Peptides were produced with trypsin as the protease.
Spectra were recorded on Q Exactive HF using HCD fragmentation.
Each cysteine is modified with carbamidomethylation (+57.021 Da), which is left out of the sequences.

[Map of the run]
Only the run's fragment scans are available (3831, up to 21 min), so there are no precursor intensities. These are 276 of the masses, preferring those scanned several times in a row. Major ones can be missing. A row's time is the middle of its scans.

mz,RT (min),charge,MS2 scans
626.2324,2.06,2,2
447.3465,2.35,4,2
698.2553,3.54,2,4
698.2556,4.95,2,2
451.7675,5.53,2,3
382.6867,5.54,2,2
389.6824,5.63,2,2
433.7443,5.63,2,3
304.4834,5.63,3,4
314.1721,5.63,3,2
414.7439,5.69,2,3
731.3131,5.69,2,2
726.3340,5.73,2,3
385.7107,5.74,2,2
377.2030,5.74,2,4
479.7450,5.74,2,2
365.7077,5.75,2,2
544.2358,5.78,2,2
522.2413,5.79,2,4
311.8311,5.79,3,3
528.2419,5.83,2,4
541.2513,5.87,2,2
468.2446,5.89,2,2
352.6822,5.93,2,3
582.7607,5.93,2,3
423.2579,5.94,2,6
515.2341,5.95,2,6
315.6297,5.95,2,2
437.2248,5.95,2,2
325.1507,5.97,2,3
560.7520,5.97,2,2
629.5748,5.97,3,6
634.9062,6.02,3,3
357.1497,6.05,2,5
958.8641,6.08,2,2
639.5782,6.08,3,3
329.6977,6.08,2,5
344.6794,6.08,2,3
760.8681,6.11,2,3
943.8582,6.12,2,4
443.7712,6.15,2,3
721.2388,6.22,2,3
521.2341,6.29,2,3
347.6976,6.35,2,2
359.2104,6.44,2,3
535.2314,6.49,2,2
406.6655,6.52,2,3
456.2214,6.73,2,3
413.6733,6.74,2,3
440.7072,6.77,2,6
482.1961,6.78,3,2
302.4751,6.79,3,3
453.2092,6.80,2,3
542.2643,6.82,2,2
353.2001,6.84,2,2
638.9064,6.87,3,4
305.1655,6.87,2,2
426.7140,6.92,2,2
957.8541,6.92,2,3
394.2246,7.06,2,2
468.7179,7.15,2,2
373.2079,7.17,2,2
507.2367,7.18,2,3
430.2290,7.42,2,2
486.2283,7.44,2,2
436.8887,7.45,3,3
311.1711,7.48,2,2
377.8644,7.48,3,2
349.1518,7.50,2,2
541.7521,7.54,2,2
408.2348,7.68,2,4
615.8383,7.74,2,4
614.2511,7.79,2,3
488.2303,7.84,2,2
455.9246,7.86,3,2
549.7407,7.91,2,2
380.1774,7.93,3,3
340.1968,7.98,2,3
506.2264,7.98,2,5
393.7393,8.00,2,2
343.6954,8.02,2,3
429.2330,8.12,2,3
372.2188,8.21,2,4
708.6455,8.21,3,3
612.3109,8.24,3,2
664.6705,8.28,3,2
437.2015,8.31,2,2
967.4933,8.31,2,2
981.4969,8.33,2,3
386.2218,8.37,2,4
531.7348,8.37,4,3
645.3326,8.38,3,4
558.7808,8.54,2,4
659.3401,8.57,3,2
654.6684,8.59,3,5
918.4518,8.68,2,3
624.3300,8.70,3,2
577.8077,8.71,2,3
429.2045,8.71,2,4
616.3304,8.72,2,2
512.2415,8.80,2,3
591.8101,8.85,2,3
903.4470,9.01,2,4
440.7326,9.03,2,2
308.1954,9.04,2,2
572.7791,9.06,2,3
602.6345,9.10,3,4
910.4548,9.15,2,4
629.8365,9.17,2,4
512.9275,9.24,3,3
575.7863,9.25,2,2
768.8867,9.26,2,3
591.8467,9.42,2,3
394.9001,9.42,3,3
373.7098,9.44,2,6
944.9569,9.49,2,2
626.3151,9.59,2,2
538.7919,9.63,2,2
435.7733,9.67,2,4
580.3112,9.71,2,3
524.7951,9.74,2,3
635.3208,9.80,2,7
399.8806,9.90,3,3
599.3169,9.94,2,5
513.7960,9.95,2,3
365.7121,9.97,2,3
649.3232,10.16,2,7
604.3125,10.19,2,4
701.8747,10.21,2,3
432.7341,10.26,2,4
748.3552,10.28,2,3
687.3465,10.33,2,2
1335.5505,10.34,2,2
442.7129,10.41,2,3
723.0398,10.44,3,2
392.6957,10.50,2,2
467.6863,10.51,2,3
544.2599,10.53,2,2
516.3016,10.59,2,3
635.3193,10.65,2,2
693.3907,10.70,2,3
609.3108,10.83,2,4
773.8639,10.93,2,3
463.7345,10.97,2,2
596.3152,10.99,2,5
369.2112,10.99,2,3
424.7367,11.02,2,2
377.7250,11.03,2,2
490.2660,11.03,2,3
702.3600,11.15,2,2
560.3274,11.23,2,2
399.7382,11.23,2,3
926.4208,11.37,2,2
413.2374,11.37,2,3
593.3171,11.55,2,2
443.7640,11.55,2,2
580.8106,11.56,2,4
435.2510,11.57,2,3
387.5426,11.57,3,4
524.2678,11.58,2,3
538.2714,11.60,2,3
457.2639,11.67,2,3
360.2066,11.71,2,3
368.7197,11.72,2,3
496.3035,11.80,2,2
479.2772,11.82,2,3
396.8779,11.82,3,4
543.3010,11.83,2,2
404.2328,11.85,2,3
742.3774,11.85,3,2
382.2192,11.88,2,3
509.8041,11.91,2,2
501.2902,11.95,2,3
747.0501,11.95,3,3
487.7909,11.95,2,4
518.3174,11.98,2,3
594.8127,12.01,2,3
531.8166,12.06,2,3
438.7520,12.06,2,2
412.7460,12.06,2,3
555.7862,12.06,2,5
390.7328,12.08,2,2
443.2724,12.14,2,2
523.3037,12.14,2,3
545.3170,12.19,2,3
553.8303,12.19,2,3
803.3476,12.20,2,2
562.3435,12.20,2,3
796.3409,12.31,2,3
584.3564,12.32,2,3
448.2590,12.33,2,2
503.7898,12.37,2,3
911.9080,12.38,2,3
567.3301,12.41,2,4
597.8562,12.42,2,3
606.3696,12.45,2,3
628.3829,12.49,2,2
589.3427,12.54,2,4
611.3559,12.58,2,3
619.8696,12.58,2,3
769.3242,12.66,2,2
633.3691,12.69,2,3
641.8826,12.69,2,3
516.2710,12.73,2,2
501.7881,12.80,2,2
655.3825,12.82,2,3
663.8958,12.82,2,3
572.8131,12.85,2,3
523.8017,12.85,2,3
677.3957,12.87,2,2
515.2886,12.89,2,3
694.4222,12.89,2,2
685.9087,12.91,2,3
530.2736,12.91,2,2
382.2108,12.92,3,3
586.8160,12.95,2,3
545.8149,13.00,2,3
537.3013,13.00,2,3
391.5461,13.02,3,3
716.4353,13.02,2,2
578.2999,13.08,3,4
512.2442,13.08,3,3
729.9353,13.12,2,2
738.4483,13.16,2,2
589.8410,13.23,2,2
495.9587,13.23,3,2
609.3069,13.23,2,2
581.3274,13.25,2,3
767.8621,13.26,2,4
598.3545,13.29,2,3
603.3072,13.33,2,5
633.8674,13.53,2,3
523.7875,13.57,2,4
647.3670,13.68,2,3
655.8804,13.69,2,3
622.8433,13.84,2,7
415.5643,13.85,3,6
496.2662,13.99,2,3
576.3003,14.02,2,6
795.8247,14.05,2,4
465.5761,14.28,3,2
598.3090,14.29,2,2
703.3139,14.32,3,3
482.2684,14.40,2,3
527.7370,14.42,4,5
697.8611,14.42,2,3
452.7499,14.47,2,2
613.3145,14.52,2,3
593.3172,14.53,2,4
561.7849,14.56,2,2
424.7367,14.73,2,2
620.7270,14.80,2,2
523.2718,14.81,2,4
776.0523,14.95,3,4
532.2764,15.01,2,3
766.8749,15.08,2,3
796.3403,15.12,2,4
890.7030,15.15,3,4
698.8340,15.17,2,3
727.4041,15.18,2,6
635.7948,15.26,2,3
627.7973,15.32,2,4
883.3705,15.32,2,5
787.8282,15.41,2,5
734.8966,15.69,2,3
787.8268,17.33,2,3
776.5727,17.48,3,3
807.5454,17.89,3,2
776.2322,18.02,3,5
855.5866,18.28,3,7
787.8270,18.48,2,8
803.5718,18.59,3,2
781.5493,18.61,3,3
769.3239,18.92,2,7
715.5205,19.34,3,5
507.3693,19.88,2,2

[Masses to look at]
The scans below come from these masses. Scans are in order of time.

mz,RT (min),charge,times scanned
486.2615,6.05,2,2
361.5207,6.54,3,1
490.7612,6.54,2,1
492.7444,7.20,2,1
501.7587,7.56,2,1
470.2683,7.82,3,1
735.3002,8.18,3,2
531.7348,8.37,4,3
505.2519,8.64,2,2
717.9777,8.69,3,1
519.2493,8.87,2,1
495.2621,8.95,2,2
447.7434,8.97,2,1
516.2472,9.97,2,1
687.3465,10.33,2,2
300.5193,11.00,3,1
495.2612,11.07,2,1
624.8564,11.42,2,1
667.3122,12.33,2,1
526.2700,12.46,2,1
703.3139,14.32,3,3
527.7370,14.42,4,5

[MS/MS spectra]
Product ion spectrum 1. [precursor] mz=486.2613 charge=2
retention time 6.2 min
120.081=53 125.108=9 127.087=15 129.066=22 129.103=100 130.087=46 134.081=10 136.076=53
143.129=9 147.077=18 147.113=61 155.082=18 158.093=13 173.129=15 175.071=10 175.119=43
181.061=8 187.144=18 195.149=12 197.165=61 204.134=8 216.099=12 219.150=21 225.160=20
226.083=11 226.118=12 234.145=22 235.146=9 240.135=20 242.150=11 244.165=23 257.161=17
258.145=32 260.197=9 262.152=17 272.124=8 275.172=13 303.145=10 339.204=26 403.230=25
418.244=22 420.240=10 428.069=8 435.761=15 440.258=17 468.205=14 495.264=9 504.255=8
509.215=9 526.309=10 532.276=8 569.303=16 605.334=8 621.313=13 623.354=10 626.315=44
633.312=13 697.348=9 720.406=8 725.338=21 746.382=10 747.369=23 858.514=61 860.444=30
Shortlist:
1. QPLTQ[Deamidated]QQK: 90%
2. QPLTQQ[Deamidated]QK: 10%
Peak assignments for the first candidate: 147.113 [y1] | 275.172 [y2] | 403.230 [y3] | 532.276 [y4] | 633.312 [y5] | 226.118 [b2] | 339.204 [b3] | 440.258 [b4] | 569.303 [b5] | 697.348 [b6] | 129.103 [y1-H2O] | 130.087 [y1-NH3] | 257.161 [y2-H2O] | 258.145 [y2-NH3]

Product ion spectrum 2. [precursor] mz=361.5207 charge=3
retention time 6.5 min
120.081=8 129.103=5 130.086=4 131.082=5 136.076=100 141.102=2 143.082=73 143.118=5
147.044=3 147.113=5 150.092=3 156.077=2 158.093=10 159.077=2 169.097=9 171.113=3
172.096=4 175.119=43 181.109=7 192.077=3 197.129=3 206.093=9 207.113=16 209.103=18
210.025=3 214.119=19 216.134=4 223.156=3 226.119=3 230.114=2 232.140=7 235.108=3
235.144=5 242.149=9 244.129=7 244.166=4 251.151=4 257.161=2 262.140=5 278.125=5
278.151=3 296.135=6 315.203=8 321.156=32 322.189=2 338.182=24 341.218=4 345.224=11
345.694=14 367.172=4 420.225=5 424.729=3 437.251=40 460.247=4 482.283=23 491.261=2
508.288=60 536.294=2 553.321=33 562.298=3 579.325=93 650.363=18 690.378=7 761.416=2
Shortlist:
1. YASAHAHLGR: 99%
Peak assignments: 175.119 [y1] | 232.140 [y2] | 345.224 [y3] | 482.283 [y4] | 553.321 [y5] | 690.378 [y6] | 345.694 [y6^2] | 761.416 [y7] | 424.729 [y8^2] | 460.247 [y9^2] | 235.108 [b2] | 158.093 [y1-NH3] | 536.294 [y5-NH3] | 207.113 [a2] | 230.114 [int ASA] | 278.125 [int SAH-H2O] | 296.135 [int SAH] | 322.189 [int AHL] | 367.172 [int ASAH] | 136.076 [Imm-Y]

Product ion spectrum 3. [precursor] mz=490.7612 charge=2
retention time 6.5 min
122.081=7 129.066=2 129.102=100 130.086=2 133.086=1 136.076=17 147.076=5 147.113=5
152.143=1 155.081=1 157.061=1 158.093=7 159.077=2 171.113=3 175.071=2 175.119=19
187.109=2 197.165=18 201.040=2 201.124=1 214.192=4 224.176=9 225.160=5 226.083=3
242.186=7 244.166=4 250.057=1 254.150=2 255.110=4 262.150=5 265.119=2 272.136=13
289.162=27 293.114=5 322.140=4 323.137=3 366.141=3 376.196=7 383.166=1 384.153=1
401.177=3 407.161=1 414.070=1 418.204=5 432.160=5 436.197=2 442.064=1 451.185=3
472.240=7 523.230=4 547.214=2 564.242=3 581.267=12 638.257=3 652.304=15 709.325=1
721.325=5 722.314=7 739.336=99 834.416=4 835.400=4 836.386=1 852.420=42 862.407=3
Shortlist:
1. KLSAYENR: 99%
Peak assignments: 175.119 [y1] | 289.162 [y2] | 418.204 [y3] | 581.267 [y4] | 652.304 [y5] | 739.336 [y6] | 852.420 [y7] | 242.186 [b2] | 158.093 [y1-NH3] | 272.136 [y2-NH3] | 401.177 [y3-NH3] | 564.242 [y4-NH3] | 721.325 [y6-H2O] | 722.314 [y6-NH3] | 834.416 [y7-H2O] | 835.400 [y7-NH3] | 224.176 [b2-H2O] | 225.160 [b2-NH3] | 214.192 [a2] | 159.077 [int SA] | 201.124 [int LS] | 265.119 [int YE-CO] | 293.114 [int YE] | 322.140 [int SAY] | 451.185 [int SAYE] | 136.076 [Imm-Y]

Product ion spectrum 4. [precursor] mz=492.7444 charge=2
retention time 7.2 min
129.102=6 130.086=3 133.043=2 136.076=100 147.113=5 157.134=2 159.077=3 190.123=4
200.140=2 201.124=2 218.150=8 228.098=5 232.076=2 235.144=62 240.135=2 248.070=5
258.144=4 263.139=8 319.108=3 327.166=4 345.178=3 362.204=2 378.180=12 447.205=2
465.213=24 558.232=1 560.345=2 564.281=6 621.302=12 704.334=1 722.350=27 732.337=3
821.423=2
Shortlist:
1. YVTGVSCAK: 99%
Peak assignments: 147.113 [y1] | 218.150 [y2] | 378.180 [y3] | 465.213 [y4] | 564.281 [y5] | 621.302 [y6] | 722.350 [y7] | 821.423 [y8] | 263.139 [b2] | 129.102 [y1-H2O] | 130.086 [y1-NH3] | 200.140 [y2-H2O] | 201.124 [y2-NH3] | 447.205 [y4-H2O] | 704.334 [y7-H2O] | 235.144 [a2] | 159.077 [int TG] | 232.076 [int CA] | 240.135 [int VTG-H2O] | 248.070 [int SC] | 258.144 [int VTG] | 319.108 [int SCA] | 345.178 [int TGVS] | 133.043 [Imm-C(cam)] | 136.076 [Imm-Y]

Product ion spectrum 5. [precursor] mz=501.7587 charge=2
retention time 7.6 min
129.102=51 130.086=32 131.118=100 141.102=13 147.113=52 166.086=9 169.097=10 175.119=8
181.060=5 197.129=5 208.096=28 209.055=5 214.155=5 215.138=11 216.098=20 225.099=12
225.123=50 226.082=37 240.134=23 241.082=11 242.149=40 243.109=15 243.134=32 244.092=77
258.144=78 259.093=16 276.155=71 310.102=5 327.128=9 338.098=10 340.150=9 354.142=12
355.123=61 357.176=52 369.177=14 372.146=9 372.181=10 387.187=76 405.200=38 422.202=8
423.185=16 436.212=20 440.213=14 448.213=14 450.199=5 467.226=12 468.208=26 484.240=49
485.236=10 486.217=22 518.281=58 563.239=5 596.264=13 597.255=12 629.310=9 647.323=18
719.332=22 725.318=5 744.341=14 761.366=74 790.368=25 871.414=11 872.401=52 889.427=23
Shortlist:
1. IQNELEEK: 99%
Peak assignments: 147.113 [y1] | 276.155 [y2] | 405.200 [y3] | 518.281 [y4] | 647.323 [y5] | 761.366 [y6] | 889.427 [y7] | 242.149 [b2] | 485.236 [b4] | 129.102 [y1-H2O] | 130.086 [y1-NH3] | 258.144 [y2-H2O] | 387.187 [y3-H2O] | 629.310 [y5-H2O] | 744.341 [y6-NH3] | 372.181 [y6-H2O^2] | 871.414 [y7-H2O] | 872.401 [y7-NH3] | 436.212 [y7-H2O^2] | 225.123 [b2-NH3] | 467.226 [b4-H2O] | 468.208 [b4-NH3] | 214.155 [a2] | 215.138 [int EL-CO] | 216.098 [int NE-CO] | 226.082 [int NE-H2O] | 241.082 [int EE-H2O] | 243.109 [int QN] | 243.134 [int EL] | 244.092 [int NE] | 259.093 [int EE] | 357.176 [int NEL] | 486.217 [int NELE]

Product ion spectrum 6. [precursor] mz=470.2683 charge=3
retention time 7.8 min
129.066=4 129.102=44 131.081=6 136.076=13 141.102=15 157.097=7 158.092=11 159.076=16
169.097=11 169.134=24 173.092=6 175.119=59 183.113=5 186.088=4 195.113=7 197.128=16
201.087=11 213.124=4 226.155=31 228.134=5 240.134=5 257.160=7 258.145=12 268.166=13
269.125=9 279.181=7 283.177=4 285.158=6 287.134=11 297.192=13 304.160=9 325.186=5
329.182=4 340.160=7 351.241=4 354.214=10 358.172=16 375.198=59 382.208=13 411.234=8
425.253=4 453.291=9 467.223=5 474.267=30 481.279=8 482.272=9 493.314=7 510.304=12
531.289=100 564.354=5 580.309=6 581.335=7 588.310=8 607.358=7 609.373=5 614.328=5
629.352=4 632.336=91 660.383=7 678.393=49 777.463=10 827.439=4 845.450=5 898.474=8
Shortlist:
1. APKPVAGGVTGVAER: 99%
Peak assignments: 175.119 [y1] | 304.160 [y2] | 375.198 [y3] | 474.267 [y4] | 531.289 [y5] | 632.336 [y6] | 845.450 [y9] | 169.097 [b2] | 297.192 [b3] | 493.314 [b5] | 564.354 [b6] | 678.393 [b8] | 777.463 [b9] | 158.092 [y1-NH3] | 287.134 [y2-NH3] | 358.172 [y3-NH3] | 614.328 [y6-H2O] | 827.439 [y9-H2O] | 898.474 [y10-H2O] | 279.181 [b3-H2O] | 660.383 [b8-H2O] | 141.102 [a2] | 129.066 [int AG] | 129.102 [int GV-CO] | 131.081 [int TG-CO] | 157.097 [int GV] | 159.076 [int TG] | 169.134 [int PV-CO] | 173.092 [int AE-CO] | 186.088 [int AGG] | 197.128 [int PV] | 201.087 [int AE] | 226.155 [int PK] | 228.134 [int VAG] | 240.134 [int GVT-H2O] | 258.145 [int GVT] | 268.166 [int PVA] | 285.158 [int VAGG] | 325.186 [int PVAG] | 329.182 [int TGVA] | 382.208 [int PVAGG] | 481.279 [int PVAGGV]

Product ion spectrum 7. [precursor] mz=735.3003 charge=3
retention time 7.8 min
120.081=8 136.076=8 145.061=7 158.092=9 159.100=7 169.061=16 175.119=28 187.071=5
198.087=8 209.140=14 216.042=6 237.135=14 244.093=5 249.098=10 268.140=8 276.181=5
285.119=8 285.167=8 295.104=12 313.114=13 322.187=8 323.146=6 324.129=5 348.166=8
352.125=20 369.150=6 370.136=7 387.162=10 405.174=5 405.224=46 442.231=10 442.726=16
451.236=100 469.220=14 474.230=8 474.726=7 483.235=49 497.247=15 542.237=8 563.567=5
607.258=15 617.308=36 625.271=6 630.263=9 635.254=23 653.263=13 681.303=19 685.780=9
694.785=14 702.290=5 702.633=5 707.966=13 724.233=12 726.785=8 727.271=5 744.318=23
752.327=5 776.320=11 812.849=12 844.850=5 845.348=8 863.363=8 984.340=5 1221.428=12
Shortlist:
1. EGGSGQHVEY[Phospho]DQRPDM[Oxidation]FR: 99%
Peak assignments: 175.119 [y1] | 322.187 [y2] | 469.220 [y3] | 681.303 [y5] | 483.235 [y7^2] | 726.785 [y10^2] | 776.320 [y11^2] | 844.850 [y12^2] | 187.071 [b2] | 244.093 [b3] | 653.263 [b7] | 752.327 [b8] | 158.092 [y1-NH3] | 405.224 [y3-CH4SO] | 617.308 [y5-CH4SO] | 451.236 [y7-CH4SO^2] | 474.230 [y7-H2O^2] | 474.726 [y7-NH3^2] | 694.785 [y10-CH4SO^2] | 744.318 [y11-CH4SO^2] | 812.849 [y12-CH4SO^2] | 169.061 [b2-H2O] | 313.114 [b4-H2O] | 370.136 [b5-H2O] | 635.254 [b7-H2O] | 863.363 [b9-H2O] | 1221.428 [b11-H2O] | 625.271 [a7] | 323.146 [int GQH] | 497.247 [int DQRP] | 120.081 [Imm-F] | 136.076 [Imm-Y] | 216.042 [Imm-Y(ph)] | 845.348 [y12^2+i]

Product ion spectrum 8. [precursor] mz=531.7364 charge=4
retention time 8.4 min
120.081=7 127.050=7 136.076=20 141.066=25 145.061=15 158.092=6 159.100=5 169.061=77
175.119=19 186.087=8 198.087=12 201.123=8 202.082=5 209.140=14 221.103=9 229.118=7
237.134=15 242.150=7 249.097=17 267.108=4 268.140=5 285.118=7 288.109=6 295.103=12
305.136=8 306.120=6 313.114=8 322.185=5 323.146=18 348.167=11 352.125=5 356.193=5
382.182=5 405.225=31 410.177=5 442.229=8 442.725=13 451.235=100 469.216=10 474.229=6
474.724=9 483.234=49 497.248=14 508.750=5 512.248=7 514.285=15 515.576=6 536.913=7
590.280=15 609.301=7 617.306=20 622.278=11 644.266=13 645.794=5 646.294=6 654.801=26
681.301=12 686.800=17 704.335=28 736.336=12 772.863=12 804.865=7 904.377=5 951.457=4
Compared with scan 7, this peptide measures about 79.96 Da lighter. Shared peaks include scan 7's y1, y2, y3, y5 and y7^2. Moved by the same mass, divided by the ion's charge: scan 7's y10^2 to 686.800, y11^2 to 736.336, y12^2 to 804.865.
Shortlist:
1. EGGSGQHVEYDQRPDM[Oxidation]FR: 99%
Peak assignments: 175.119 [y1] | 322.185 [y2] | 469.216 [y3] | 681.301 [y5] | 483.234 [y7^2] | 622.278 [y9^2] | 686.800 [y10^2] | 736.336 [y11^2] | 804.865 [y12^2] | 536.913 [y12^3] | 644.266 [b12^2] | 158.092 [y1-NH3] | 405.225 [y3-CH4SO] | 617.306 [y5-CH4SO] | 451.235 [y7-CH4SO^2] | 474.229 [y7-H2O^2] | 474.724 [y7-NH3^2] | 590.280 [y9-CH4SO^2] | 654.801 [y10-CH4SO^2] | 704.335 [y11-CH4SO^2] | 772.863 [y12-CH4SO^2] | 169.061 [b2-H2O] | 313.114 [b4-H2O] | 202.082 [int GGS] | 323.146 [int GQH] | 410.177 [int SGQH] | 497.248 [int DQRP] | 120.081 [Imm-F] | 136.076 [Imm-Y]

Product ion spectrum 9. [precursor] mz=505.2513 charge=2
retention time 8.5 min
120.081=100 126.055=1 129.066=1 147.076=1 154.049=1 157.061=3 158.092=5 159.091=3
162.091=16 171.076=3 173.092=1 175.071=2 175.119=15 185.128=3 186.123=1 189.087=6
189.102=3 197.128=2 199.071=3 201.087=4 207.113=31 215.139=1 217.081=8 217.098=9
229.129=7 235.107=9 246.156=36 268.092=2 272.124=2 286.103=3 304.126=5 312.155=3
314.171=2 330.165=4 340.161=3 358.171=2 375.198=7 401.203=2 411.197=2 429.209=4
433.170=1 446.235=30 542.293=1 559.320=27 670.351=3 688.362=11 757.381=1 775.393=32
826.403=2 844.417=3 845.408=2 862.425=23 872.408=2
Shortlist:
1. FSSEIAEAR: 99%
Peak assignments: 175.119 [y1] | 246.156 [y2] | 375.198 [y3] | 446.235 [y4] | 559.320 [y5] | 688.362 [y6] | 775.393 [y7] | 862.425 [y8] | 235.107 [b2] | 158.092 [y1-NH3] | 229.129 [y2-NH3] | 358.171 [y3-NH3] | 429.209 [y4-NH3] | 542.293 [y5-NH3] | 670.351 [y6-H2O] | 757.381 [y7-H2O] | 844.417 [y8-H2O] | 217.098 [b2-H2O] | 304.126 [b3-H2O] | 433.170 [b4-H2O] | 207.113 [a2] | 147.076 [int SS-CO] | 157.061 [int SS-H2O] | 173.092 [int AE-CO] | 175.071 [int SS] | 185.128 [int IA] | 189.087 [int SE-CO] | 199.071 [int SE-H2O] | 201.087 [int AE] | 217.081 [int SE] | 272.124 [int AEA] | 312.155 [int SEI-H2O] | 314.171 [int EIA] | 330.165 [int SEI] | 401.203 [int SEIA] | 120.081 [Imm-F]

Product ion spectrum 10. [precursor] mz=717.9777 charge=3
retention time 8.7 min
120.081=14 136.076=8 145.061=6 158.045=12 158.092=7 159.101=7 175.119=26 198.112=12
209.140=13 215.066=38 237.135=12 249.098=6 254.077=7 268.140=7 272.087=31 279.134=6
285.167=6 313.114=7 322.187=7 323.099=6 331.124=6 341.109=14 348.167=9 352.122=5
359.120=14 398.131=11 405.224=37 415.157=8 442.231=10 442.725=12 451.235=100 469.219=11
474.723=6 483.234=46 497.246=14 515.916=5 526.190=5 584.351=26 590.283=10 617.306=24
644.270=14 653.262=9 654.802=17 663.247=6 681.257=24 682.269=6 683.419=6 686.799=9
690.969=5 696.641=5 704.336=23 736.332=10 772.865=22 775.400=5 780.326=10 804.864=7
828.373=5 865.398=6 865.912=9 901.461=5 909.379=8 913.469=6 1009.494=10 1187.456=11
Relative to scan 8, the neutral mass is about 27.99 Da heavier. Recurring here: scan 8's y1, y2, y3, y7^2, y10^2, y11^2 and y12^2.
Shortlist:
1. [Formyl]-EGGSGQHVEYDQRPDM[Oxidation]FR: 90%
Peak assignments: 175.119 [y1] | 322.187 [y2] | 469.219 [y3] | 483.234 [y7^2] | 686.799 [y10^2] | 736.332 [y11^2] | 804.864 [y12^2] | 158.045 [b1] | 215.066 [b2] | 272.087 [b3] | 359.120 [b4] | 681.257 [b7] | 780.326 [b8] | 1187.456 [b11] | 158.092 [y1-NH3] | 405.224 [y3-CH4SO] | 617.306 [y5-CH4SO] | 901.461 [y7-CH4SO] | 451.235 [y7-CH4SO^2] | 474.723 [y7-NH3^2] | 654.802 [y10-CH4SO^2] | 704.336 [y11-CH4SO^2] | 772.865 [y12-CH4SO^2] | 254.077 [b3-H2O] | 341.109 [b4-H2O] | 398.131 [b5-H2O] | 526.190 [b6-H2O] | 663.247 [b7-H2O] | 331.124 [a4] | 653.262 [a7] | 696.641 [p-CH4SO^3] | 145.061 [int GS] | 209.140 [int HV-CO] | 237.135 [int HV] | 285.167 [int QR] | 497.246 [int DQRP] | 120.081 [Imm-F] | 136.076 [Imm-Y]

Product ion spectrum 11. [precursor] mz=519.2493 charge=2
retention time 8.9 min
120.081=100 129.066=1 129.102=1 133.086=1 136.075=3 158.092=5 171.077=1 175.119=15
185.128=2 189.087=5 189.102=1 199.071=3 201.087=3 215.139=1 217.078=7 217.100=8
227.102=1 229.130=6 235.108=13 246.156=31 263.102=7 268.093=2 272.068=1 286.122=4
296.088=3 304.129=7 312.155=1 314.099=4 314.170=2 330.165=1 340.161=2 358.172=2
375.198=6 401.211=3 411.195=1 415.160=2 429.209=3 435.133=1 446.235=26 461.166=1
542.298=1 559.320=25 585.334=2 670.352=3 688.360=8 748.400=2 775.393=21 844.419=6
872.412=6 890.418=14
Compared with scan 9, this peptide measures about 28.00 Da heavier. Shared peaks include scan 9's y1, y2, y3, y4, y5, y6 and y7. Shifted by that mass: scan 9's b2 to 263.102, y8 to 890.418.
Shortlist:
1. FS[Formyl]SEIAEAR: 80%
2. [Formyl]-FSSEIAEAR: 5%
Peak assignments for the first candidate: 175.119 [y1] | 246.156 [y2] | 375.198 [y3] | 446.235 [y4] | 559.320 [y5] | 688.360 [y6] | 775.393 [y7] | 890.418 [y8] | 263.102 [b2] | 158.092 [y1-NH3] | 229.130 [y2-NH3] | 358.172 [y3-NH3] | 429.209 [y4-NH3] | 542.298 [y5-NH3] | 670.352 [y6-H2O] | 872.412 [y8-H2O] | 461.166 [b4-H2O] | 235.108 [a2] | 185.128 [int IA] | 201.087 [int AE] | 312.155 [int SEI-H2O] | 314.170 [int EIA] | 330.165 [int SEI] | 120.081 [Imm-F]

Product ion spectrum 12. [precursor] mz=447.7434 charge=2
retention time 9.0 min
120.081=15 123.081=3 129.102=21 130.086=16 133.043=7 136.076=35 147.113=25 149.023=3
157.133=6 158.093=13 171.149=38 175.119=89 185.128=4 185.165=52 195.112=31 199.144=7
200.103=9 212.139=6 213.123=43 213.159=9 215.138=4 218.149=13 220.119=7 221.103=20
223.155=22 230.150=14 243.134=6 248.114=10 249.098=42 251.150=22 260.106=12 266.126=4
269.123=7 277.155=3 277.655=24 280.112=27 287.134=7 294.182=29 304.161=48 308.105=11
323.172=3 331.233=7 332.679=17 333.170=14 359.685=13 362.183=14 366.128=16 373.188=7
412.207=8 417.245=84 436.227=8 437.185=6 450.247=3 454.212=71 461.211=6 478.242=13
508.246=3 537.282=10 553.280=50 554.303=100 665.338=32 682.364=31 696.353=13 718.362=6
Shortlist:
1. [Formyl]-LAQHIER: 90%
Peak assignments: 175.119 [y1] | 304.161 [y2] | 417.245 [y3] | 554.303 [y4] | 277.655 [y4^2] | 682.364 [y5] | 213.123 [b2] | 478.242 [b4] | 158.093 [y1-NH3] | 287.134 [y2-NH3] | 537.282 [y4-NH3] | 665.338 [y5-NH3] | 332.679 [y5-H2O^2] | 333.170 [y5-NH3^2] | 195.112 [b2-H2O] | 323.172 [b3-H2O] | 461.211 [b4-NH3] | 185.128 [a2] | 450.247 [a4] | 200.103 [int AQ] | 215.138 [int IE-CO] | 223.155 [int HI-CO] | 243.134 [int IE] | 251.150 [int HI] | 266.126 [int QH]

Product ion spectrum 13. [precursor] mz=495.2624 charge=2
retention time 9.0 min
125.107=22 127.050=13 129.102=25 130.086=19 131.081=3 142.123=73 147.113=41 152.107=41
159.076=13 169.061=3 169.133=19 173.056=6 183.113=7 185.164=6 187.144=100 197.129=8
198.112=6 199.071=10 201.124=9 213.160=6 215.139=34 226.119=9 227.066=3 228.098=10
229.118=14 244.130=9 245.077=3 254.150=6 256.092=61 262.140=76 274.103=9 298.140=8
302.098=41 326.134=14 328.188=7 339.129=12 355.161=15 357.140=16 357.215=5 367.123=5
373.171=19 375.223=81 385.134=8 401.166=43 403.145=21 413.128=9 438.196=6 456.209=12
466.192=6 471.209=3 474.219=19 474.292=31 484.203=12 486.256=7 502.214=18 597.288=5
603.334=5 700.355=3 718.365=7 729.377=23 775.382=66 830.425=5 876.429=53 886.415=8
Shortlist:
1. LTGS[Formyl]EVLDK: 90%
Peak assignments: 147.113 [y1] | 262.140 [y2] | 375.223 [y3] | 474.292 [y4] | 603.334 [y5] | 718.365 [y6] | 775.382 [y7] | 876.429 [y8] | 215.139 [b2] | 129.102 [y1-H2O] | 130.086 [y1-NH3] | 244.130 [y2-H2O] | 357.215 [y3-H2O] | 700.355 [y6-H2O] | 197.129 [b2-H2O] | 254.150 [b3-H2O] | 597.288 [b6-H2O] | 187.144 [a2] | 486.256 [p-H2O^2] | 131.081 [int TG-CO] | 159.076 [int TG] | 173.056 [int GS[Formyl]] | 185.164 [int VL-CO] | 201.124 [int EV-CO] | 213.160 [int VL] | 227.066 [int S[Formyl]E-H2O] | 229.118 [int EV] | 245.077 [int S[Formyl]E] | 256.092 [int TGS[Formyl]-H2O] | 274.103 [int TGS[Formyl]] | 302.098 [int GS[Formyl]E] | 328.188 [int VLD] | 401.166 [int GS[Formyl]EV] | 403.145 [int TGS[Formyl]E]

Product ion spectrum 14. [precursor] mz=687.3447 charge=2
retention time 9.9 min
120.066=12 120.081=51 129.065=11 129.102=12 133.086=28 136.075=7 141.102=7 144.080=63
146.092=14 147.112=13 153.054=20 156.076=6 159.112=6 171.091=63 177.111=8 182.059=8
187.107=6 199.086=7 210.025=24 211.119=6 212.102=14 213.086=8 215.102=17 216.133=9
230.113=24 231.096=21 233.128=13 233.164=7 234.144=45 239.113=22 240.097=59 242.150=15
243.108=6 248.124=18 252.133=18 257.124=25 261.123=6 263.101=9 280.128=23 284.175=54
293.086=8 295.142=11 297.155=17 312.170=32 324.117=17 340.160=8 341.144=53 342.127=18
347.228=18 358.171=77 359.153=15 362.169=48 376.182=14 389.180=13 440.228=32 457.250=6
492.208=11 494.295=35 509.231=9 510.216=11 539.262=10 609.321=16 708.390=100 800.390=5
Shortlist: no peptide assigned

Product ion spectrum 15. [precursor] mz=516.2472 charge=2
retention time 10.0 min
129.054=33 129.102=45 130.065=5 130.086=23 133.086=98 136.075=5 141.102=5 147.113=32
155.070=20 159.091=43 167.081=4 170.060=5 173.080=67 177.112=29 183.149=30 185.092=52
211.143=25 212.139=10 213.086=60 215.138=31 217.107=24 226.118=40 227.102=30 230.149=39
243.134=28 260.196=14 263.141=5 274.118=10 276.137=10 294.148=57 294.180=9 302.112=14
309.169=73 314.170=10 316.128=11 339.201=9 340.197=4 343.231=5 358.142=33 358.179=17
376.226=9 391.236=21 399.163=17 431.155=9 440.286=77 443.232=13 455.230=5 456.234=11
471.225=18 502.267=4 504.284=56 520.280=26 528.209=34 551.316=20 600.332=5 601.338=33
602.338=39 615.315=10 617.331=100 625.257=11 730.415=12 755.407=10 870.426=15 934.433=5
Shortlist:
1. PDWEPIM[Oxidation]K: 99%
Peak assignments: 147.113 [y1] | 294.148 [y2] | 504.284 [y4] | 934.433 [y7] | 213.086 [b2] | 399.163 [b3] | 528.209 [b4] | 625.257 [b5] | 129.102 [y1-H2O] | 130.086 [y1-NH3] | 230.149 [y2-CH4SO] | 276.137 [y2-H2O] | 343.231 [y3-CH4SO] | 440.286 [y4-CH4SO] | 615.315 [y5-H2O] | 755.407 [y6-CH4SO] | 185.092 [a2] | 358.179 [int PIM[Oxidation]] | 431.155 [int DWE] | 159.091 [Imm-W]

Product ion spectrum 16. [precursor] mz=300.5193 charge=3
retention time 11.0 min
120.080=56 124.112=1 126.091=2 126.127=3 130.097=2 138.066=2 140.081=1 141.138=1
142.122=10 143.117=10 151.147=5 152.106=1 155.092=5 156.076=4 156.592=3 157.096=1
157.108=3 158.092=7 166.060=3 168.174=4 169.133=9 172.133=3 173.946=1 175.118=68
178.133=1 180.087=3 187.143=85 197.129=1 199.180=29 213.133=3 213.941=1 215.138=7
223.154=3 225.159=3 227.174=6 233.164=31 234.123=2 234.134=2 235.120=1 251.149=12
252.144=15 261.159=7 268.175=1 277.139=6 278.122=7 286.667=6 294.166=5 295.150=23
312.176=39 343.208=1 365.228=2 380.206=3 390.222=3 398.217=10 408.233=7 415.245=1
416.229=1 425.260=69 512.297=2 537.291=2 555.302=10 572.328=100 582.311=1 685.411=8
Shortlist:
1. TLIFLHR: 98%
Peak assignments: 175.118 [y1] | 312.176 [y2] | 156.592 [y2^2] | 425.260 [y3] | 213.133 [y3^2] | 572.328 [y4] | 286.667 [y4^2] | 685.411 [y5] | 343.208 [y5^2] | 215.138 [b2] | 157.108 [y1-H2O] | 158.092 [y1-NH3] | 294.166 [y2-H2O] | 295.150 [y2-NH3] | 408.233 [y3-NH3] | 555.302 [y4-NH3] | 197.129 [b2-H2O] | 187.143 [a2] | 199.180 [int LI-CO] | 223.154 [int LH-CO] | 227.174 [int LI] | 233.164 [int IF-CO] | 251.149 [int LH] | 261.159 [int IF] | 398.217 [int FLH] | 120.080 [Imm-F] | 157.096 [y2^2+i]

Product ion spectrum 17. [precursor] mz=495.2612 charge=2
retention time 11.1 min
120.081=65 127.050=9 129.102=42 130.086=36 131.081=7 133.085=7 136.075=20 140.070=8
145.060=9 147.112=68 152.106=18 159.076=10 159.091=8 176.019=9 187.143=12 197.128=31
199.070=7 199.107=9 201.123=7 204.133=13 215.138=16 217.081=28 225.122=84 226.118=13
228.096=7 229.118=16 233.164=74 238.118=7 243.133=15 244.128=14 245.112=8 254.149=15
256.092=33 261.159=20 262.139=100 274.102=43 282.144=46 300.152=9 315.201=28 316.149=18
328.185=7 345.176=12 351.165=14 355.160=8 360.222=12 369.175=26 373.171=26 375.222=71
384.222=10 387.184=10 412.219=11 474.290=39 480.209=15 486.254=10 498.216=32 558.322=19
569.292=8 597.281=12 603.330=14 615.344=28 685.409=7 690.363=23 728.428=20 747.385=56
The same precursor as scan 13, but 2 min later. A modification may sit on another residue here, which would move the fragments between the two sites. Shared peaks include scan 13's y1, y2, y3, y4 and y5.
Shortlist:
1. [Formyl]-LTGSEVLDK: 90%
Peak assignments: 147.112 [y1] | 262.139 [y2] | 375.222 [y3] | 474.290 [y4] | 603.330 [y5] | 690.363 [y6] | 747.385 [y7] | 243.133 [b2] | 300.152 [b3] | 387.184 [b4] | 129.102 [y1-H2O] | 130.086 [y1-NH3] | 244.128 [y2-H2O] | 245.112 [y2-NH3] | 225.122 [b2-H2O] | 282.144 [b3-H2O] | 369.175 [b4-H2O] | 498.216 [b5-H2O] | 597.281 [b6-H2O] | 215.138 [a2] | 486.254 [p-H2O^2] | 127.050 [int GS-H2O] | 131.081 [int TG-CO] | 145.060 [int GS] | 159.076 [int TG] | 199.070 [int SE-H2O] | 201.123 [int EV-CO] | 217.081 [int SE] | 229.118 [int EV] | 256.092 [int GSE-H2O] | 274.102 [int GSE] | 316.149 [int SEV] | 328.185 [int VLD] | 373.171 [int GSEV]

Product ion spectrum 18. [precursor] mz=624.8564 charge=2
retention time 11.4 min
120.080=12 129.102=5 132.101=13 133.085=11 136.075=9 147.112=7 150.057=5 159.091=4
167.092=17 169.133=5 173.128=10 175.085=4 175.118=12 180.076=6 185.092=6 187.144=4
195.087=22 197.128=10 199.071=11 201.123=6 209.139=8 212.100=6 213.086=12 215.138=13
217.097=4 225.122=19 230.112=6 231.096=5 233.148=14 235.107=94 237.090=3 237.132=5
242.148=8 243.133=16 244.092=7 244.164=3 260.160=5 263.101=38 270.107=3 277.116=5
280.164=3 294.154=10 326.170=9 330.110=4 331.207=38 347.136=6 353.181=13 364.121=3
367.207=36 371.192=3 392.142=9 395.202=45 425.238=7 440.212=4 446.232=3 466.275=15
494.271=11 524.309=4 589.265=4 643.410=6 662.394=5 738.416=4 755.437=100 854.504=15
Shortlist:
1. SLGHVPVLDVGR: 99%
Peak assignments: 175.118 [y1] | 331.207 [y3] | 446.232 [y4] | 755.437 [y7] | 854.504 [y8] | 201.123 [b2] | 395.202 [b4] | 494.271 [b5] | 738.416 [y7-NH3] | 173.128 [a2] | 367.207 [a4] | 466.275 [a5] | 294.154 [int GHV] | 425.238 [int PVLD] | 524.309 [int PVLDV]

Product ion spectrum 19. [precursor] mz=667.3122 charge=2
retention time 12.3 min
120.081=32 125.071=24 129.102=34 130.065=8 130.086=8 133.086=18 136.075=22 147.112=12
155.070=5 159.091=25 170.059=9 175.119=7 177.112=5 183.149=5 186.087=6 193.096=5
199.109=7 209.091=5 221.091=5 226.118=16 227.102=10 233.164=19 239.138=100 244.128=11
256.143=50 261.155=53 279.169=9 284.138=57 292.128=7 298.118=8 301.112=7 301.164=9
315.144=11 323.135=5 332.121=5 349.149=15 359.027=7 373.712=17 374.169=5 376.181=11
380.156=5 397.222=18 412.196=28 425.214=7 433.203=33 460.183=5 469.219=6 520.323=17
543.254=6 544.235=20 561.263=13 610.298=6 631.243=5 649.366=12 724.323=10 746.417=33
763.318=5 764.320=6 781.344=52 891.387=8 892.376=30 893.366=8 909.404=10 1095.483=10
Shortlist:
1. [Formyl]-LPWQGYQGDNK: 85%
Peak assignments: 147.112 [y1] | 261.155 [y2] | 376.181 [y3] | 433.203 [y4] | 561.263 [y5] | 724.323 [y6] | 781.344 [y7] | 909.404 [y8] | 1095.483 [y9] | 239.138 [b2] | 425.214 [b3] | 610.298 [b5] | 129.102 [y1-H2O] | 130.086 [y1-NH3] | 244.128 [y2-NH3] | 543.254 [y5-H2O] | 544.235 [y5-NH3] | 764.320 [y7-NH3] | 891.387 [y8-H2O] | 892.376 [y8-NH3] | 397.222 [a3] | 186.087 [int QG] | 193.096 [int GY-CO] | 221.091 [int GY] | 256.143 [int PW-CO] | 284.138 [int PW] | 292.128 [int YQ] | 301.112 [int QGD] | 315.144 [int WQ] | 349.149 [int QGY] | 412.196 [int PWQ] | 469.219 [int PWQG] | 136.075 [Imm-Y] | 159.091 [Imm-W]

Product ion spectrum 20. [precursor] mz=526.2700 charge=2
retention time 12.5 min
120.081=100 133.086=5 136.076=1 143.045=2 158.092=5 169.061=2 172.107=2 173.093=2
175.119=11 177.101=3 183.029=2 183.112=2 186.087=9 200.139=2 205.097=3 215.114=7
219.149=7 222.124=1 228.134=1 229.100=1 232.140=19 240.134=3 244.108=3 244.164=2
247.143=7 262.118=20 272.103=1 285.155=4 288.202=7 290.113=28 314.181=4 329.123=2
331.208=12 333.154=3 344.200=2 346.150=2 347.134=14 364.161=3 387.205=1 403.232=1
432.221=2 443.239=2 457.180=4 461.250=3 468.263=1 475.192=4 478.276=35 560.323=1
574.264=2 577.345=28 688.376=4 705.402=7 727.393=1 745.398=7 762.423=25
Shortlist:
1. [Formyl]-GGFGQVFVGR: 85%
Peak assignments: 175.119 [y1] | 232.140 [y2] | 331.208 [y3] | 478.276 [y4] | 577.345 [y5] | 705.402 [y6] | 762.423 [y7] | 143.045 [b2] | 290.113 [b3] | 347.134 [b4] | 475.192 [b5] | 574.264 [b6] | 158.092 [y1-NH3] | 215.114 [y2-NH3] | 314.181 [y3-NH3] | 461.250 [y4-NH3] | 560.323 [y5-NH3] | 688.376 [y6-NH3] | 745.398 [y7-NH3] | 272.103 [b3-H2O] | 329.123 [b4-H2O] | 457.180 [b5-H2O] | 262.118 [a3] | 177.101 [int GF-CO] | 186.087 [int GQ] | 200.139 [int QV-CO] | 205.097 [int GF] | 219.149 [int VF-CO] | 228.134 [int QV] | 247.143 [int VF] | 285.155 [int GQV] | 333.154 [int FGQ] | 403.232 [int VFVG] | 432.221 [int FGQV] | 120.081 [Imm-F]

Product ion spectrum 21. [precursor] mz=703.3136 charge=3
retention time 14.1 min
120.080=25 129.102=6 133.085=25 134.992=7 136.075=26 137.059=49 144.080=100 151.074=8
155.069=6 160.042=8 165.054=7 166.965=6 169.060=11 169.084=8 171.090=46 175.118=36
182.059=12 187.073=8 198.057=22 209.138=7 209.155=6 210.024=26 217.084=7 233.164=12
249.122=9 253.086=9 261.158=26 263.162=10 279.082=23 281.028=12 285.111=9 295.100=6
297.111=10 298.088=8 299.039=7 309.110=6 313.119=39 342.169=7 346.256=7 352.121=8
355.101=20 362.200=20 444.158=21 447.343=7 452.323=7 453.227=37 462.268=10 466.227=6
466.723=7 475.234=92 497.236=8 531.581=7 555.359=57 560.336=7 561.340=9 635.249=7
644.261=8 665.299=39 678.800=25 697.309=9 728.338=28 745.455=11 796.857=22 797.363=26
Against scan 8, this peptide measures about 16.00 Da lighter. The peaks in common include scan 8's b12^2 and y1. Shifted by that mass, divided by the ion's charge: that scan's y3 to 453.227, y5 to 665.299, y7^2 to 475.234, y10^2 to 678.800, y11^2 to 728.338.
Shortlist:
1. EGGSGQHVEYDQRPDMFR: 99%
Peak assignments: 175.118 [y1] | 453.227 [y3] | 665.299 [y5] | 475.234 [y7^2] | 678.800 [y10^2] | 728.338 [y11^2] | 796.857 [y12^2] | 187.073 [b2] | 644.261 [b12^2] | 466.227 [y7-H2O^2] | 466.723 [y7-NH3^2] | 169.060 [b2-H2O] | 313.119 [b4-H2O] | 635.249 [b7-H2O] | 697.309 [p-H2O^3] | 120.080 [Imm-F] | 136.075 [Imm-Y] | 797.363 [y12^2+i]

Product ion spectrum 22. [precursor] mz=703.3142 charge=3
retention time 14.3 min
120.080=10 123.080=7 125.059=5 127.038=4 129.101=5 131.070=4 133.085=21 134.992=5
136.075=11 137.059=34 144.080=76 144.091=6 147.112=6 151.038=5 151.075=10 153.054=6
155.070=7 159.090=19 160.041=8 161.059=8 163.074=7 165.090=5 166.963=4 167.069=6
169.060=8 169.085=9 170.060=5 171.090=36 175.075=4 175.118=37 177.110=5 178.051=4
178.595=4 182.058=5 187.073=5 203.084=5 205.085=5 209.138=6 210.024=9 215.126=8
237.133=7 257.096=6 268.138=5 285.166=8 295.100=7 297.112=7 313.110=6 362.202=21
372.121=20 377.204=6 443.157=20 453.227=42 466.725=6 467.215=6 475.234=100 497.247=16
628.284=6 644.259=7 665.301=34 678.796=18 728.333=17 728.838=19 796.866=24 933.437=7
Same precursor as scan 21 and at about the same time. Shared peaks include scan 21's b12^2, y1, y3, y5, y7^2, y10^2, y11^2 and y12^2.
Shortlist:
1. EGGSGQHVEYDQRPDMFR: 99%
Peak assignments: 175.118 [y1] | 453.227 [y3] | 665.301 [y5] | 475.234 [y7^2] | 678.796 [y10^2] | 728.333 [y11^2] | 796.866 [y12^2] | 187.073 [b2] | 644.259 [b12^2] | 466.725 [y7-NH3^2] | 169.060 [b2-H2O] | 313.110 [b4-H2O] | 120.080 [Imm-F] | 136.075 [Imm-Y] | 728.838 [y11^2+i]

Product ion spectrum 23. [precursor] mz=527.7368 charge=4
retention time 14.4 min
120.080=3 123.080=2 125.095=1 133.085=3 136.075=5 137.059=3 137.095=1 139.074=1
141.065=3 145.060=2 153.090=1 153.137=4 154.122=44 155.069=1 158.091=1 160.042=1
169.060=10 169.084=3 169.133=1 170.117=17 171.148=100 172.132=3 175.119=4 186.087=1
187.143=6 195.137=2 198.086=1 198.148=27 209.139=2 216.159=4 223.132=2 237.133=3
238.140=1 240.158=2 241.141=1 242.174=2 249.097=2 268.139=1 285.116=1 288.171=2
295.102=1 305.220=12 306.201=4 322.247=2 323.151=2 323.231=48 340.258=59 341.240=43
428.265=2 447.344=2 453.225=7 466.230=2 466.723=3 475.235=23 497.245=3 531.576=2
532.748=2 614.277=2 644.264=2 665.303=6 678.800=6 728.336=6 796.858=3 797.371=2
Same neutral mass as scan 21, at another charge and at about the same time. Recurring here: that scan's b12^2, y1, y3, y5, y7^2, y10^2, y11^2 and y12^2.
Shortlist:
1. EGGSGQHVEYDQRPDMFR: 99%
Peak assignments: 175.119 [y1] | 453.225 [y3] | 665.303 [y5] | 475.235 [y7^2] | 532.748 [y8^2] | 614.277 [y9^2] | 678.800 [y10^2] | 728.336 [y11^2] | 796.858 [y12^2] | 531.576 [y12^3] | 644.264 [b12^2] | 158.091 [y1-NH3] | 466.230 [y7-H2O^2] | 466.723 [y7-NH3^2] | 169.060 [b2-H2O] | 120.080 [Imm-F] | 136.075 [Imm-Y]

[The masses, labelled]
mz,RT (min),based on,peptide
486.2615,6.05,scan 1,QPLTQ[Deamidated]QQK (site uncertain)
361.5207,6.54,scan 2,YASAHAHLGR
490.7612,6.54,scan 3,KLSAYENR
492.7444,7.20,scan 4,YVTGVSCAK
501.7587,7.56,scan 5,IQNELEEK
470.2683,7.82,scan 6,APKPVAGGVTGVAER
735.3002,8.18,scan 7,EGGSGQHVEY[Phospho]DQRPDM[Oxidation]FR
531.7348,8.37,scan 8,EGGSGQHVEYDQRPDM[Oxidation]FR
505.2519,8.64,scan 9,FSSEIAEAR
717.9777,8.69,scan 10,[Formyl]-EGGSGQHVEYDQRPDM[Oxidation]FR
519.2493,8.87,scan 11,FS[Formyl]SEIAEAR (site uncertain)
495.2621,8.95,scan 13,LTGS[Formyl]EVLDK
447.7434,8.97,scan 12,[Formyl]-LAQHIER
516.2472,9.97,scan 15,PDWEPIM[Oxidation]K
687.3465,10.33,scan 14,unassigned
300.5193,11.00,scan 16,TLIFLHR
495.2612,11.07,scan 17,[Formyl]-LTGSEVLDK
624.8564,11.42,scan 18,SLGHVPVLDVGR
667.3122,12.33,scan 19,[Formyl]-LPWQGYQGDNK
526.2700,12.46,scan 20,[Formyl]-GGFGQVFVGR
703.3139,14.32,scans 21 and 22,EGGSGQHVEYDQRPDMFR
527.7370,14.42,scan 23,EGGSGQHVEYDQRPDMFR